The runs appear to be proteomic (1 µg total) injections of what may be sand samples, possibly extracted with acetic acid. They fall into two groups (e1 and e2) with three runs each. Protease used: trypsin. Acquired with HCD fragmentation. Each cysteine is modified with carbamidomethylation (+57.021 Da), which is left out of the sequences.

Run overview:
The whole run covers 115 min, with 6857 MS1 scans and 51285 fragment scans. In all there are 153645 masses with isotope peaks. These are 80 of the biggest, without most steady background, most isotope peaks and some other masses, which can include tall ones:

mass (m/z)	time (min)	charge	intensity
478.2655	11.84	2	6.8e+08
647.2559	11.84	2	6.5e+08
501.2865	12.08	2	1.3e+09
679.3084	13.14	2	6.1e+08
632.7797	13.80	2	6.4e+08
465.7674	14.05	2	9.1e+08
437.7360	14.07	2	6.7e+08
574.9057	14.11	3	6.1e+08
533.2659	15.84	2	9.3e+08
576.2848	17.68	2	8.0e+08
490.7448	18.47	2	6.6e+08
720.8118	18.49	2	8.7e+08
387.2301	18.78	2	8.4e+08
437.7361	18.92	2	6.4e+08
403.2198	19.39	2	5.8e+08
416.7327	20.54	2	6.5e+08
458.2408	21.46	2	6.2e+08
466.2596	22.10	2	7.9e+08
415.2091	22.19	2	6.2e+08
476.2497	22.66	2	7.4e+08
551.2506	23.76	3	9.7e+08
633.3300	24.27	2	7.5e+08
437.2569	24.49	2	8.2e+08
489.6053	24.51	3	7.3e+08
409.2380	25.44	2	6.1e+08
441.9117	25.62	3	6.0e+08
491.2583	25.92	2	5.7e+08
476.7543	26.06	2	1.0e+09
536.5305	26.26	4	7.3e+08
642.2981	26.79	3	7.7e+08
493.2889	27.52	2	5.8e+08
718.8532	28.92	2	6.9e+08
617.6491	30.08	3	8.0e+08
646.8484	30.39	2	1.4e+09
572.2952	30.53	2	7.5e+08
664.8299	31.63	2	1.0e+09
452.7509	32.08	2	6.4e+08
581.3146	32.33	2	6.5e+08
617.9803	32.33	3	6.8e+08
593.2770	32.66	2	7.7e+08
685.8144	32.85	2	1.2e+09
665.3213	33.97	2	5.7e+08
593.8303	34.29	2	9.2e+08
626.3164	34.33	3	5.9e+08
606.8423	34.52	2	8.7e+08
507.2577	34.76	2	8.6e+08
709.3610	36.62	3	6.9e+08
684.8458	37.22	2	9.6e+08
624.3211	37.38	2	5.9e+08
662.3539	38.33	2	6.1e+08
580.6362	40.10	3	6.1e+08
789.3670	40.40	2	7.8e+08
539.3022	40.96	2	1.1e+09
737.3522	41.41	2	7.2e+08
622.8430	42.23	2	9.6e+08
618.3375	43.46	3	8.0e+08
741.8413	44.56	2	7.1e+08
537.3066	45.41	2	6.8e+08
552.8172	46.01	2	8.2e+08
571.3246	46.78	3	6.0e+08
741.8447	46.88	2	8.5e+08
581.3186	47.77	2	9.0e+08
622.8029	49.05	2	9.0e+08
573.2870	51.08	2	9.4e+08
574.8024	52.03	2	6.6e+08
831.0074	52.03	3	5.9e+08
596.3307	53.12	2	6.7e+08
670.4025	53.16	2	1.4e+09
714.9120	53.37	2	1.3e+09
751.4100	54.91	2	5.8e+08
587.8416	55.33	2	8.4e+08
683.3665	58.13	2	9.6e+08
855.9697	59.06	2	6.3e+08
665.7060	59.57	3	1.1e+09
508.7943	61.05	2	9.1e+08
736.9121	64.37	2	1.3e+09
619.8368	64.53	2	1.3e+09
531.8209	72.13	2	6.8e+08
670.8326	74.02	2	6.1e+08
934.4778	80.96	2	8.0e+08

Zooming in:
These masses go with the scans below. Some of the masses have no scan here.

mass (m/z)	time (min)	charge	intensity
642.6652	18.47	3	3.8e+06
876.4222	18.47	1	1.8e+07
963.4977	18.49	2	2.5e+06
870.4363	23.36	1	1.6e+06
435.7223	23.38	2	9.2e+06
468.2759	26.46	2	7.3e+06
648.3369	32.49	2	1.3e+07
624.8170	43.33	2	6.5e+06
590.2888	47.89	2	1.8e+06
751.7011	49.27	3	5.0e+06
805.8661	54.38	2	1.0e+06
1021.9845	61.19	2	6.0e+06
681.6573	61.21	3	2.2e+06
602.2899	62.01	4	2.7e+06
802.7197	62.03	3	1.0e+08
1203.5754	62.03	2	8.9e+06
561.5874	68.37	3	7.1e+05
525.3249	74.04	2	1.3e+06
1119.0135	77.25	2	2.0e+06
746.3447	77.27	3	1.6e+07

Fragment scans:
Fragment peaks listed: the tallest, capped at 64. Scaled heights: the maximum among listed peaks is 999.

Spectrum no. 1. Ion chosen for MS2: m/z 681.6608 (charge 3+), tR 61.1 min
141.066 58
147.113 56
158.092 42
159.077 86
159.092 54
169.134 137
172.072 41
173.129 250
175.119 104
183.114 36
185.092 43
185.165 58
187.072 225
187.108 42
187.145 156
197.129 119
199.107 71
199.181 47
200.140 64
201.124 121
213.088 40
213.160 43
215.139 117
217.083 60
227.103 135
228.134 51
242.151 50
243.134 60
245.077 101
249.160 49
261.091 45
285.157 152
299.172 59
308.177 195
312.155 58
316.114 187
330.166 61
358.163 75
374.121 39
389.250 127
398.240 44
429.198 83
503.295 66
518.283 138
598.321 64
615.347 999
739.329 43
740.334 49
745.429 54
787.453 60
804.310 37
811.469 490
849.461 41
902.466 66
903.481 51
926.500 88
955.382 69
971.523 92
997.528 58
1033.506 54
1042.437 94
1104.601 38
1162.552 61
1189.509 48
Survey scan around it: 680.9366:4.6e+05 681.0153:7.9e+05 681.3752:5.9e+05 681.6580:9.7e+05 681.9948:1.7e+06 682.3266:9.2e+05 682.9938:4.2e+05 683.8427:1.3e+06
Identified fragments:
mz,ion
175.12,y1
389.25,y3
615.35,y5
308.18,y5^2
811.47,y7
926.50,y8
997.53,y9
187.07,b2
316.11,b3
429.20,b4
804.31,b7
158.09,y1-17
598.32,y5-17
299.17,y5-18^2
159.08,a2
169.13,internal PV-28
185.09,internal DP-28
187.15,internal IT-28
197.13,internal PV
199.11,internal PE-28
213.09,internal DP
215.14,internal IT
217.08,internal ED-28
227.10,internal PE
243.13,internal EL
245.08,internal ED
261.09,internal ME
312.16,internal DPV
358.16,internal DEL
374.12,internal EDE
Likeliest peptide: GEELMEDELADPVPEITR, probability 99%

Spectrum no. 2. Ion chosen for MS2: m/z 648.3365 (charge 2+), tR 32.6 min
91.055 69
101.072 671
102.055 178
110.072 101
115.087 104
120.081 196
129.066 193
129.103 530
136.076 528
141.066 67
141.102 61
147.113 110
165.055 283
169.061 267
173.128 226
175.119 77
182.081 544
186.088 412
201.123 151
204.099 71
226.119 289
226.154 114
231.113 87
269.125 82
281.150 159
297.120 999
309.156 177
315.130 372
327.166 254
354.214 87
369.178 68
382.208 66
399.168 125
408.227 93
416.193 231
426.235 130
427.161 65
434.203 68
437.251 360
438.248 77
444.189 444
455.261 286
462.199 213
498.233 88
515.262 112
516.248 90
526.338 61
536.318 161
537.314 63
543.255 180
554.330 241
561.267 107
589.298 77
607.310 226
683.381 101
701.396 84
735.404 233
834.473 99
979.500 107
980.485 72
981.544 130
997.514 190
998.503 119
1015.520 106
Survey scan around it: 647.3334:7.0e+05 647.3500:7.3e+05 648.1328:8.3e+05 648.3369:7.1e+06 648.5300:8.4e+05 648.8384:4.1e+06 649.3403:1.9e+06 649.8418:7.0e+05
Identified fragments:
mz,ion
182.08,y1
281.15,y2
607.31,y5
735.40,y6
834.47,y7
981.54,y8
315.13,b3
462.20,b4
561.27,b5
1015.52,b9
589.30,y5-18
169.06,b2-18
297.12,b3-18
444.19,b4-18
543.26,b5-18
997.51,b9-18
998.50,b9-17
102.06,a1
434.20,a4
173.13,internal TV-28
186.09,internal GQ
201.12,internal TV
226.12,internal PQ
226.15,internal KP
309.16,internal PQT-18
327.17,internal PQT
354.21,internal KPQ
426.24,internal PQTV
455.26,internal KPQT
101.07,imm Q
120.08,imm F
136.08,imm Y
Likeliest peptide: EGQFVKPQTVY, probability 99%

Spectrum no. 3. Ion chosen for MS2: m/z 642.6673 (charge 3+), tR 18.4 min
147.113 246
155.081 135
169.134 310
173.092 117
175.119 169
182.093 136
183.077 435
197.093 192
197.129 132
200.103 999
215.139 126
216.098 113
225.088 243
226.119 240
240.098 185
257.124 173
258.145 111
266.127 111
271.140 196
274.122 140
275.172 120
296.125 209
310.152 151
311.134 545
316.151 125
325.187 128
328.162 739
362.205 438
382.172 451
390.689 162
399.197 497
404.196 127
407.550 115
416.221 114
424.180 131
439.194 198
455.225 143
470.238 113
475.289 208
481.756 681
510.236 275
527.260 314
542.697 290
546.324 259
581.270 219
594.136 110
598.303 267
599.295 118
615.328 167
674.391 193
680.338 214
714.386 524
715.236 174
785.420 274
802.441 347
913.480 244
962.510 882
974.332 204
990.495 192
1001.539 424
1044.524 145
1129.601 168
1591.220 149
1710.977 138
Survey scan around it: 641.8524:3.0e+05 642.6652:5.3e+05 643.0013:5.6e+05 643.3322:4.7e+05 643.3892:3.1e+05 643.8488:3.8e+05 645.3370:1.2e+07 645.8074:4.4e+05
Identified fragments:
mz,ion
147.11,y1
275.17,y2
362.21,y3
475.29,y4
546.32,y5
674.39,y6
802.44,y7
1001.54,y9
1129.60,y10
200.10,b2
328.16,b3
399.20,b4
527.26,b5
598.30,b6
258.15,y2-17
173.09,y3-17^2
785.42,y7-17
913.48,y8-17
182.09,b2-18
183.08,b2-17
310.15,b3-18
311.13,b3-17
382.17,b4-17
510.24,b5-17
581.27,b6-17
216.10,internal SQ
257.12,internal QQ
271.14,internal AQA
Likeliest peptide: AQQAQAQAQAQQQALSQK, probability 99%

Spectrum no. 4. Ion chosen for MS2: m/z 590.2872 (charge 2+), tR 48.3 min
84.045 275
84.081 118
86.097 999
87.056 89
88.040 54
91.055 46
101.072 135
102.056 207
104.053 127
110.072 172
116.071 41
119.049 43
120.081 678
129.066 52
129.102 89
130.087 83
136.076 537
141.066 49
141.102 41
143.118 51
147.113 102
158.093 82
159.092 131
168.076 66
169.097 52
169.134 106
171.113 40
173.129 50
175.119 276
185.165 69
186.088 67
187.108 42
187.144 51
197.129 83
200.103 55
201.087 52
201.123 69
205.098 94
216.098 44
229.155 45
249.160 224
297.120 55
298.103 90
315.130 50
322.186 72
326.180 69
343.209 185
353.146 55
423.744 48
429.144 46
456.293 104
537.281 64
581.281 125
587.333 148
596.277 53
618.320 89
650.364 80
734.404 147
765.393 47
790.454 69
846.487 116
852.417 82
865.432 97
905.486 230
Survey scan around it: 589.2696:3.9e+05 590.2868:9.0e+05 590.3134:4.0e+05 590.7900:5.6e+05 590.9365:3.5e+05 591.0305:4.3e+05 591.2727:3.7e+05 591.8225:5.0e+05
Identified fragments:
mz,ion
175.12,y1
343.21,y3
456.29,y4
587.33,y5
734.40,y6
186.09,b2
315.13,b3
326.18,y3-17
168.08,b2-18
297.12,b3-18
298.10,b3-17
429.14,b4-17
101.07,a1
158.09,a2
581.28,precursor-18^2
141.10,internal PA-28
169.10,internal PA
84.05,imm E-18
86.10,imm L/I
102.06,imm E
104.05,imm M
120.08,imm F
Likeliest peptide: QGEMFMLPAR, probability 99%

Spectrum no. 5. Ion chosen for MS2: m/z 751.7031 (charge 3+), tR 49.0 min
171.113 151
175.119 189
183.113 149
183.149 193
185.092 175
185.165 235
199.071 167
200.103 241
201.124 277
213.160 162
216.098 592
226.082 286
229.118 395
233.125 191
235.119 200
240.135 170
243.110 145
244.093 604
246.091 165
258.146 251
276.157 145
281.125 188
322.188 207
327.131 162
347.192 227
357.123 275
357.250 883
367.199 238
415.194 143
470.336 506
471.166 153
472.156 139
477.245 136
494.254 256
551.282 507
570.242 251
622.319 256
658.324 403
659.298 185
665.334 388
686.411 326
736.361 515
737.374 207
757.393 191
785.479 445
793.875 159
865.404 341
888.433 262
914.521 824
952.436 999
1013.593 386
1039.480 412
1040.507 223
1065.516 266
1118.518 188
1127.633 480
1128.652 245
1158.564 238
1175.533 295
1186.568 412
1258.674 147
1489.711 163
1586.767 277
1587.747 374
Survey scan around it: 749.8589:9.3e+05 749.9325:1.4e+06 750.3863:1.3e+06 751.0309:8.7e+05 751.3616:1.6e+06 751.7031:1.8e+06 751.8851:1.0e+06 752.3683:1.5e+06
Identified fragments: no assignments
Likeliest peptide: no peptide assigned
Part of the spectrum fits: SGAQAIHPGYGFLSENAGFAEK (3+, m/z 751.03): b3 216.10, y2 276.16, y3 347.19, b5 415.19, y5 551.28, y6 622.32, b7 665.33, y7 736.36, y8 865.40, y9 952.44, y10 1065.52, b12 1186.57

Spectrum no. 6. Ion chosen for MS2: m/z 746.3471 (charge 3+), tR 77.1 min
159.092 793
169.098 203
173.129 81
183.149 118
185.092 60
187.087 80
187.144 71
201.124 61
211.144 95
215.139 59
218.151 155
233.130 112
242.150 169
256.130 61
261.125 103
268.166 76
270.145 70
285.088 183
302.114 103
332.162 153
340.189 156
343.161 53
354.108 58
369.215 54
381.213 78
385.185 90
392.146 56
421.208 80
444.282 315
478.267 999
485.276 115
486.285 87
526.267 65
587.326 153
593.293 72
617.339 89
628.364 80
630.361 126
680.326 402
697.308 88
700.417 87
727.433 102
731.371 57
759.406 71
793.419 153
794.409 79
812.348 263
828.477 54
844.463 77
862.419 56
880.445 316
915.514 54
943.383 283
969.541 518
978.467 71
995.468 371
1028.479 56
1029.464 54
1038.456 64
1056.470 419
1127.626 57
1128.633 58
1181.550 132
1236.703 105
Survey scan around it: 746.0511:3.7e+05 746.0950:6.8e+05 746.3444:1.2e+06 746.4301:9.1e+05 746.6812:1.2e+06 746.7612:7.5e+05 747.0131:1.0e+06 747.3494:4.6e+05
Identified fragments:
mz,ion
218.15,y2
381.21,y3
478.27,y4
593.29,y5
680.33,y6
793.42,y7
880.45,y8
995.47,y9
1181.55,y10
421.21,b3
812.35,b6
943.38,b7
1056.47,b8
201.12,y2-17
1038.46,b8-18
1028.48,a8
233.13,internal PY-28
261.13,internal PY
302.11,internal WD
332.16,internal PYA
392.15,internal FED
159.09,imm W
Likeliest peptide: KYEFEDMLWDSLSDPYAK, probability 99%
Likely interfering peptide: LQVSSLVVSSPAVPLEWPSLK (3+, m/z 746.09): b2 242.15, y4 444.28, b6 628.36, y5 630.36, b7 727.43, y6 759.41, y8 969.54, y11 1236.70

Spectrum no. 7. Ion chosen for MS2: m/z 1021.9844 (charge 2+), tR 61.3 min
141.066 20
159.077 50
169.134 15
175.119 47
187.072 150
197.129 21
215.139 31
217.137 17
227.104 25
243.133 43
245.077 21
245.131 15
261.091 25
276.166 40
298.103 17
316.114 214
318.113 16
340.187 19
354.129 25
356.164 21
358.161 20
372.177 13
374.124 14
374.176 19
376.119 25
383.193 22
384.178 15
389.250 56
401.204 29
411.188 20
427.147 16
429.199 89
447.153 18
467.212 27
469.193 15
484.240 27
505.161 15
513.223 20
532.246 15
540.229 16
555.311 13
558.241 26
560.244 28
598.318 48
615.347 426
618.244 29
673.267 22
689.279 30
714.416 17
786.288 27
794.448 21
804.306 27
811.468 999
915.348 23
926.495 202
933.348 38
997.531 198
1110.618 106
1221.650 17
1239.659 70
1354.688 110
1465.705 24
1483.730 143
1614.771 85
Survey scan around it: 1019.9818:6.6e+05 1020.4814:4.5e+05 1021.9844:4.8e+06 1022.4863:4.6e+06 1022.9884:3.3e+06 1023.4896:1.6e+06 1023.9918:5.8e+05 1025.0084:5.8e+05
Same neutral mass as scan 1, in a different charge state and at about the same time. The peaks in common include scan 1's b4, b7, y1, y3, y5, y7, y8 and y9.
Identified fragments:
mz,ion
175.12,y1
276.17,y2
389.25,y3
615.35,y5
714.42,y6
811.47,y7
926.50,y8
997.53,y9
1110.62,y10
1239.66,y11
1354.69,y12
1483.73,y13
1614.77,y14
187.07,b2
316.11,b3
429.20,b4
560.24,b5
689.28,b6
804.31,b7
933.35,b8
598.32,y5-17
794.45,y7-17
1221.65,y11-18
1465.71,y13-18
298.10,b3-18
411.19,b4-18
915.35,b8-18
159.08,a2
401.20,a4
532.25,a5
169.13,internal PV-28
197.13,internal PV
215.14,internal IT
217.14,internal LM-28
227.10,internal PE
243.13,internal EL
245.08,internal ED
245.13,internal LM
261.09,internal ME
340.19,internal PEI
356.16,internal ELM-18
358.16,internal DEL
372.18,internal EEL
374.18,internal ELM
376.12,internal MED
383.19,internal ADPV
505.16,internal MEDE
Likeliest peptide: GEELMEDELADPVPEITR, probability 99%

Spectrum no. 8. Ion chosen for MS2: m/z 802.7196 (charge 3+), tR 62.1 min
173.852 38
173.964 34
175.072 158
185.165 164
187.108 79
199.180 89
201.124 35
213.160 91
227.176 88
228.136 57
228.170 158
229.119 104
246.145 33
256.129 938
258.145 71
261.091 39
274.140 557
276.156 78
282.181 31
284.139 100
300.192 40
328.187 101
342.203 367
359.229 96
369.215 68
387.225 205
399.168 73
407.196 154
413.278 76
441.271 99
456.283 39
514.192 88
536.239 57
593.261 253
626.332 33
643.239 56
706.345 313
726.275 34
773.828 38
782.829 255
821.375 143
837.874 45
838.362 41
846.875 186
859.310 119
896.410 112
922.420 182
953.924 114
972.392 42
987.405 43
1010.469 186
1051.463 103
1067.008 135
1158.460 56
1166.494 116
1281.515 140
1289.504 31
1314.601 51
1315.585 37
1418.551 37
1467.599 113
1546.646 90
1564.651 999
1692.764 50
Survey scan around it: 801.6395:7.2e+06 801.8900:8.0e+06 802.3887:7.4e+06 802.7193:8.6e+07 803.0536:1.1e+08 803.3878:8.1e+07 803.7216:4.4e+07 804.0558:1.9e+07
Identified fragments:
mz,ion
276.16,y2
407.20,y3
536.24,y4
593.26,y5
706.35,y6
821.38,y7
922.42,y8
1051.46,y9
1166.49,y10
1281.52,y11
1467.60,y12
1564.65,y13
782.83,y13^2
846.88,y14^2
896.41,y15^2
953.92,y16^2
1010.47,y17^2
1067.01,y18^2
175.07,b2
274.14,b3
387.23,b4
258.15,y2-18
1546.65,y13-18
773.83,y13-18^2
837.87,y14-18^2
838.36,y14-17^2
256.13,b3-18
369.22,b4-18
246.15,a3
359.23,a4
185.17,internal VI-28
187.11,internal SV
199.18,internal IL-28
201.12,internal LD-28
213.16,internal VI
227.18,internal IL
228.17,internal VK
229.12,internal LD
261.09,internal EM
282.18,internal SVI-18
284.14,internal PW
300.19,internal SVI
328.19,internal LDV
342.20,internal ILD
399.17,internal PWD
413.28,internal SVIL
441.27,internal VILD
456.28,internal LDVK
514.19,internal PWDD
643.24,internal PWDDE
Likeliest peptide: SSVILDVKPWDDETDLGEMEK, probability 99%

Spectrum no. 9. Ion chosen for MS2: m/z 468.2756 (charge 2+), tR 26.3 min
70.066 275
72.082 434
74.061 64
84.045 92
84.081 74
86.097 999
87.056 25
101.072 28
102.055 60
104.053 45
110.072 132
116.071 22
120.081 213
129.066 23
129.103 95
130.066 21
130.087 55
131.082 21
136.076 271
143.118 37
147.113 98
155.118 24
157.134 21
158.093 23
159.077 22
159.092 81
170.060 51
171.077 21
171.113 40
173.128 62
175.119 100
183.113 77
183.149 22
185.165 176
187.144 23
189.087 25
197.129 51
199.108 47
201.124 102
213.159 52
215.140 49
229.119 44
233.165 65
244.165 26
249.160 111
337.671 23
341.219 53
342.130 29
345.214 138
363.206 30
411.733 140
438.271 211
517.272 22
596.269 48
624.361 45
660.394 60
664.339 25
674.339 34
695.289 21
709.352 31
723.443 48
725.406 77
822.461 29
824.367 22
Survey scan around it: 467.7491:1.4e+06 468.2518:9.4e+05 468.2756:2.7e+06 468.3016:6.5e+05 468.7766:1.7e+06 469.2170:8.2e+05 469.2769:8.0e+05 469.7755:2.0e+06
Identified fragments:
mz,ion
175.12,y1
624.36,y5
725.41,y6
363.21,y6^2
822.46,y7
411.73,y7^2
158.09,y1-17
183.15,a2
70.07,imm P
74.06,imm T
84.05,imm Q-17
86.10,imm L/I
101.07,imm Q
110.07,imm H
Likeliest peptide: IPTAQHIR, probability 50%; another sequence or form, probability 50%

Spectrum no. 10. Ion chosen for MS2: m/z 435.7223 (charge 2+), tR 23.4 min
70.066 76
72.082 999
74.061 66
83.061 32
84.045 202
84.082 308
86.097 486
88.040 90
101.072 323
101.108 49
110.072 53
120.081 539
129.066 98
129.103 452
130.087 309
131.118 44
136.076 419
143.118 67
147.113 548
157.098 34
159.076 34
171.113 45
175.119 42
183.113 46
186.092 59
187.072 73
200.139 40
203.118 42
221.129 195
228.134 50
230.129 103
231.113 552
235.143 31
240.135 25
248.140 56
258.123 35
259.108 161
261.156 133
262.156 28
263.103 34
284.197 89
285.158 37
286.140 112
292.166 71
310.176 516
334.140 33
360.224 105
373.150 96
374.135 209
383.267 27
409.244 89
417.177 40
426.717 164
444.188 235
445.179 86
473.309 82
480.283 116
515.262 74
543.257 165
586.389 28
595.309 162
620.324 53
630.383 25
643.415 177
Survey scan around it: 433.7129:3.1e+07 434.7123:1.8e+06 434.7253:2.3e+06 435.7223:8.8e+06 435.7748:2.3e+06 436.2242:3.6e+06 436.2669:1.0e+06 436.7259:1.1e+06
Identified fragments:
mz,ion
147.11,y1
310.18,y2
409.24,y3
480.28,y4
595.31,y5
129.10,y1-18
130.09,y1-17
292.17,y2-18
258.12,b2-18
259.11,b2-17
373.15,b3-18
374.14,b3-17
444.19,b4-18
543.26,b5-18
101.07,a1
248.14,a2
426.72,precursor-18^2
143.12,internal AV-28
159.08,internal DA-28
171.11,internal AV
187.07,internal DA
263.10,internal FD
286.14,internal DAV
334.14,internal FDA
72.08,imm V
84.05,imm Q-17
84.08,imm K-17
88.04,imm D
101.11,imm K
120.08,imm F
136.08,imm Y
Likeliest peptide: QFDAVYK, probability 99%
Likely interfering peptide: GAVGIIVNK (2+, m/z 435.77): b2 129.07, b3 228.13, y2 261.16, b4 285.16, y3 360.22, y4 473.31, y5 586.39, y6 643.42

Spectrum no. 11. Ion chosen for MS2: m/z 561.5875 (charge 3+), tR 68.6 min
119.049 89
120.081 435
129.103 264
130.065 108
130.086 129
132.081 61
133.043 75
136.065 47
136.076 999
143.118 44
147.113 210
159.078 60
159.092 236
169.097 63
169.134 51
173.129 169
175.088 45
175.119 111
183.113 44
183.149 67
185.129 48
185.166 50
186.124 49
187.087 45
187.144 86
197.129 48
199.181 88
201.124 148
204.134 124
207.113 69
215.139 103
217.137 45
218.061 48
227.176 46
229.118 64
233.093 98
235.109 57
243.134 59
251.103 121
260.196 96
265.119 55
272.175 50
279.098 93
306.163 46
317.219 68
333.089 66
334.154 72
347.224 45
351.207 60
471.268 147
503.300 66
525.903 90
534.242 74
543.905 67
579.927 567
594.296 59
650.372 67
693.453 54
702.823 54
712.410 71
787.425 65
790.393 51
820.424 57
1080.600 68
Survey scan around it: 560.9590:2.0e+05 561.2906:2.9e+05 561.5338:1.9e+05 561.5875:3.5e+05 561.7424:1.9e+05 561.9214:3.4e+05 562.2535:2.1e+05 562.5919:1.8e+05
Identified fragments:
mz,ion
147.11,y1
204.13,y2
317.22,y3
503.30,y4
650.37,y5
787.43,y6
702.82,y11^2
279.10,b2
129.10,y1-18
130.09,y1-17
186.12,y2-18
251.10,a2
333.09,internal DGC
120.08,imm F
133.04,imm C(cam)
136.08,imm Y
159.09,imm W
Likeliest peptide: YDGCWDVHFWLGK, probability 99%

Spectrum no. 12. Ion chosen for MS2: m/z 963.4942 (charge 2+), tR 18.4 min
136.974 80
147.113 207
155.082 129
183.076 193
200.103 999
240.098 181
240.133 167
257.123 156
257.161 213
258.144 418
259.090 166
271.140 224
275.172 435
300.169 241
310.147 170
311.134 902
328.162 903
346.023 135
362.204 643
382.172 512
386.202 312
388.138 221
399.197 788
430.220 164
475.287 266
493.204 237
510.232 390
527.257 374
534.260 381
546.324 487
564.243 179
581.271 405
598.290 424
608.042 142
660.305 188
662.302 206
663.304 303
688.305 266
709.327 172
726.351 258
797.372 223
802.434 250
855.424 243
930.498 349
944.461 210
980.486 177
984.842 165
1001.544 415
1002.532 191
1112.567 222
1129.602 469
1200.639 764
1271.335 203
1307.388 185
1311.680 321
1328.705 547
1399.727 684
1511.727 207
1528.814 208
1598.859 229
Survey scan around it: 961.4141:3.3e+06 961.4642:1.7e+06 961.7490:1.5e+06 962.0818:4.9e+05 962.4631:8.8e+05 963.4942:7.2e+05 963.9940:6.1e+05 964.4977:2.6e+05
Same neutral mass as scan 3, in a different charge state and at about the same time. Shared peaks include scan 3's y1, y2, y3, y4, y5, y7, y9 and y10.
Identified fragments:
mz,ion
147.11,y1
275.17,y2
362.20,y3
475.29,y4
546.32,y5
802.43,y7
930.50,y8
1001.54,y9
1129.60,y10
1200.64,y11
1328.71,y12
1399.73,y13
200.10,b2
328.16,b3
399.20,b4
527.26,b5
598.29,b6
726.35,b7
257.16,y2-18
258.14,y2-17
1112.57,y10-17
1311.68,y12-17
855.42,y16-17^2
183.08,b2-17
310.15,b3-18
311.13,b3-17
382.17,b4-17
510.23,b5-17
581.27,b6-17
709.33,b7-17
300.17,a3
257.12,internal QQ
271.14,internal AQA
Likeliest peptide: AQQAQAQAQAQQQALSQK, probability 99%

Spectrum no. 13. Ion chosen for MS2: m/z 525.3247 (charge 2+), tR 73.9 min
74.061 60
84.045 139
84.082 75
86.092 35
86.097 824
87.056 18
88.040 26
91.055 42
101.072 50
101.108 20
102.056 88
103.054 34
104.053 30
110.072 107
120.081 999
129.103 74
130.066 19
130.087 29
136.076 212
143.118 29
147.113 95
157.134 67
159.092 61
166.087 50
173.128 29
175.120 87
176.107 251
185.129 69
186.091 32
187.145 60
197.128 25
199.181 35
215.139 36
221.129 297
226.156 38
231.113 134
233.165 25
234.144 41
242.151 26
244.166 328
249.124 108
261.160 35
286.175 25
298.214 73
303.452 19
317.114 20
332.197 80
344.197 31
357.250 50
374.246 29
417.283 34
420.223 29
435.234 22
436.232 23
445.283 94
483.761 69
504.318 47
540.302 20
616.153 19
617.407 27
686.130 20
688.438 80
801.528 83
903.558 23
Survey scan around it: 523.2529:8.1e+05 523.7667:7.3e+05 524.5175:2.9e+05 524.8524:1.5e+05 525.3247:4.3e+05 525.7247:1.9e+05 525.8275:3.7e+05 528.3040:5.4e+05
Identified fragments:
mz,ion
147.11,y1
244.17,y2
357.25,y3
504.32,y4
617.41,y5
688.44,y6
801.53,y7
249.12,b2
129.10,y1-18
130.09,y1-17
226.16,y2-18
231.11,b2-18
344.20,b3-18
221.13,a2
157.13,internal LA-28
185.13,internal LA
187.15,internal TL-28
197.13,internal TL-18
215.14,internal TL
233.17,internal IF-28
261.16,internal IF
286.18,internal TLA
298.21,internal LAI
332.20,internal AIF
374.25,internal IFL
445.28,internal LAIF
74.06,imm T
84.08,imm K-17
86.10,imm L/I
101.11,imm K
120.08,imm F
Likeliest peptide: FTLAIFLPK, probability 99%

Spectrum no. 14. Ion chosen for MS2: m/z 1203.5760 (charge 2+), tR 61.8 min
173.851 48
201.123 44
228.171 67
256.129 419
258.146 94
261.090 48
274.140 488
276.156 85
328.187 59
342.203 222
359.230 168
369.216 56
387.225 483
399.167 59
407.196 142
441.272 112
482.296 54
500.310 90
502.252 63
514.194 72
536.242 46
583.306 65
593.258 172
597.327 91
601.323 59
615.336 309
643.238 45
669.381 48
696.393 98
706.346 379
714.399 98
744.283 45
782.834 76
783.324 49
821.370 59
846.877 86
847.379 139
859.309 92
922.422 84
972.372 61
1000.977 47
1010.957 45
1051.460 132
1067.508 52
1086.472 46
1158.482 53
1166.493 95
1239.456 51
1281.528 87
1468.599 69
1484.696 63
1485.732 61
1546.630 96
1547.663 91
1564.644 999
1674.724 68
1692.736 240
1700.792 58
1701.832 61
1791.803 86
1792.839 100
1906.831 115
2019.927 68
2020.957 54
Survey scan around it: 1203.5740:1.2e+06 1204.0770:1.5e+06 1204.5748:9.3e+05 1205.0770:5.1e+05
Same neutral mass as scan 8, at another charge and at about the same time. Shared peaks include scan 8's y7, y8, y9, y10, y11, y13, y13^2 and y14^2.
Identified fragments:
mz,ion
276.16,y2
407.20,y3
536.24,y4
593.26,y5
706.35,y6
821.37,y7
922.42,y8
1051.46,y9
1166.49,y10
1281.53,y11
1564.64,y13
782.83,y13^2
1692.74,y14
846.88,y14^2
1791.80,y15
1906.83,y16
2019.93,y17
274.14,b3
387.23,b4
500.31,b5
615.34,b6
714.40,b7
1700.79,b15
258.15,y2-18
1546.63,y13-18
1674.72,y14-18
256.13,b3-18
369.22,b4-18
482.30,b5-18
597.33,b6-18
696.39,b7-18
359.23,a4
228.17,internal VK
261.09,internal EM
328.19,internal LDV
342.20,internal ILD
399.17,internal PWD
441.27,internal VILD
514.19,internal PWDD
643.24,internal PWDDE
744.28,internal PWDDET
847.38,y14^2 13C
Likeliest peptide: SSVILDVKPWDDETDLGEMEK, probability 99%

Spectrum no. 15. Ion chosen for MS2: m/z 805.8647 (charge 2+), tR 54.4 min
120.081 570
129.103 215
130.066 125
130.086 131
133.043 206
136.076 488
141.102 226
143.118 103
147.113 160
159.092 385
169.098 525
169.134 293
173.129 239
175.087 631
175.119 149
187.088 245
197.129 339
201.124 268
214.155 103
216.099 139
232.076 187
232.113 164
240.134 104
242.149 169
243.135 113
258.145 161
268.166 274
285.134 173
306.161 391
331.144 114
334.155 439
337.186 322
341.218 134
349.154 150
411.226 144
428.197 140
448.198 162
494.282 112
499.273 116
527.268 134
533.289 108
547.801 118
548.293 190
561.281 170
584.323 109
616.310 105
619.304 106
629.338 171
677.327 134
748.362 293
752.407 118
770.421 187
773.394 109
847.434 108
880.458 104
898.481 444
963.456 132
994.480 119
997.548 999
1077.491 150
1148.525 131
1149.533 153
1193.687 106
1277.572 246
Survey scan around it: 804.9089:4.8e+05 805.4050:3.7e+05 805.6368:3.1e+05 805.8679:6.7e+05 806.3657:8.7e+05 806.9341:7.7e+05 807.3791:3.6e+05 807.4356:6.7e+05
Identified fragments:
mz,ion
147.11,y1
548.29,y4
677.33,y5
748.36,y6
847.43,y7
1077.49,y9
1148.53,y10
1277.57,y11
334.16,b2
129.10,y1-18
130.09,y1-17
258.15,y2-17
306.16,a2
120.08,imm F
133.04,imm C(cam)
159.09,imm W
1149.53,y10 13C
Likeliest peptide: FWEADDVAECLQK, probability 99%

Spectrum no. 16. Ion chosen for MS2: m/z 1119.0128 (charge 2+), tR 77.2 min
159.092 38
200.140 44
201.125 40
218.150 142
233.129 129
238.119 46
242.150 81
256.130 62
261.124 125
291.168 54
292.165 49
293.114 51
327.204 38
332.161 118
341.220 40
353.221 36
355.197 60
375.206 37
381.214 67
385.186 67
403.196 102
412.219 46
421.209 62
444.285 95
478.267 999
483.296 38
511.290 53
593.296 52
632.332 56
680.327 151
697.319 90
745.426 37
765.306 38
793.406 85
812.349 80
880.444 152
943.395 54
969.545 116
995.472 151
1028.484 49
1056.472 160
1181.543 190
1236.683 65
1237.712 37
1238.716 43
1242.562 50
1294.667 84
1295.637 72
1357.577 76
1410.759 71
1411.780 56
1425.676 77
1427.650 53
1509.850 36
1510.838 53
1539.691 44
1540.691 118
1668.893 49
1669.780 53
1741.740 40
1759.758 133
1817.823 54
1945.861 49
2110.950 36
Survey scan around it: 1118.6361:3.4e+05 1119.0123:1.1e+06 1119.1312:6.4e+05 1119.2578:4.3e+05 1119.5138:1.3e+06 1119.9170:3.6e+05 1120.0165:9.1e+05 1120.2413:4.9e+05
The same neutral mass as scan 6, in a different charge state and at about the same time. The peaks in common include that scan's y3, y4, y5, y6, y7, y8, y9 and y10.
Identified fragments:
mz,ion
218.15,y2
381.21,y3
478.27,y4
593.30,y5
680.33,y6
793.41,y7
880.44,y8
995.47,y9
1181.54,y10
1425.68,y12
1540.69,y13
1945.86,y16
292.17,b2
421.21,b3
697.32,b5
812.35,b6
943.40,b7
1056.47,b8
1242.56,b9
1357.58,b10
1759.76,b14
200.14,y2-18
201.13,y2-17
403.20,b3-18
1539.69,b12-18
1741.74,b14-18
1028.48,a8
233.13,internal PY-28
261.12,internal PY
293.11,internal YE
332.16,internal PYA
159.09,imm W
Likeliest peptide: KYEFEDMLWDSLSDPYAK, probability 99%

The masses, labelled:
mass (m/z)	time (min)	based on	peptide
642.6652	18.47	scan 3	AQQAQAQAQAQQQALSQK
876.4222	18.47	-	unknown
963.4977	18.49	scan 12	AQQAQAQAQAQQQALSQK
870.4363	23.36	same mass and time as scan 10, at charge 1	QFDAVYK
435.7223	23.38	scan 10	QFDAVYK
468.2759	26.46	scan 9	IPTAQHIR (uncertain)
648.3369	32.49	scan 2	EGQFVKPQTVY
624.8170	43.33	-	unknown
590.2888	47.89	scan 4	QGEMFMLPAR
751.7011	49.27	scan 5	unknown
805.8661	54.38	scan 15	FWEADDVAECLQK
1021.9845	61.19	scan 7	GEELMEDELADPVPEITR
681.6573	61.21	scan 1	GEELMEDELADPVPEITR
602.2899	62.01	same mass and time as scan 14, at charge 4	SSVILDVKPWDDETDLGEMEK
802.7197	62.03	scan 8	SSVILDVKPWDDETDLGEMEK
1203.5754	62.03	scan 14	SSVILDVKPWDDETDLGEMEK
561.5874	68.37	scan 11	YDGCWDVHFWLGK
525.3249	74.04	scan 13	FTLAIFLPK
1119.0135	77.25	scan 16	KYEFEDMLWDSLSDPYAK
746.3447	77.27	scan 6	KYEFEDMLWDSLSDPYAK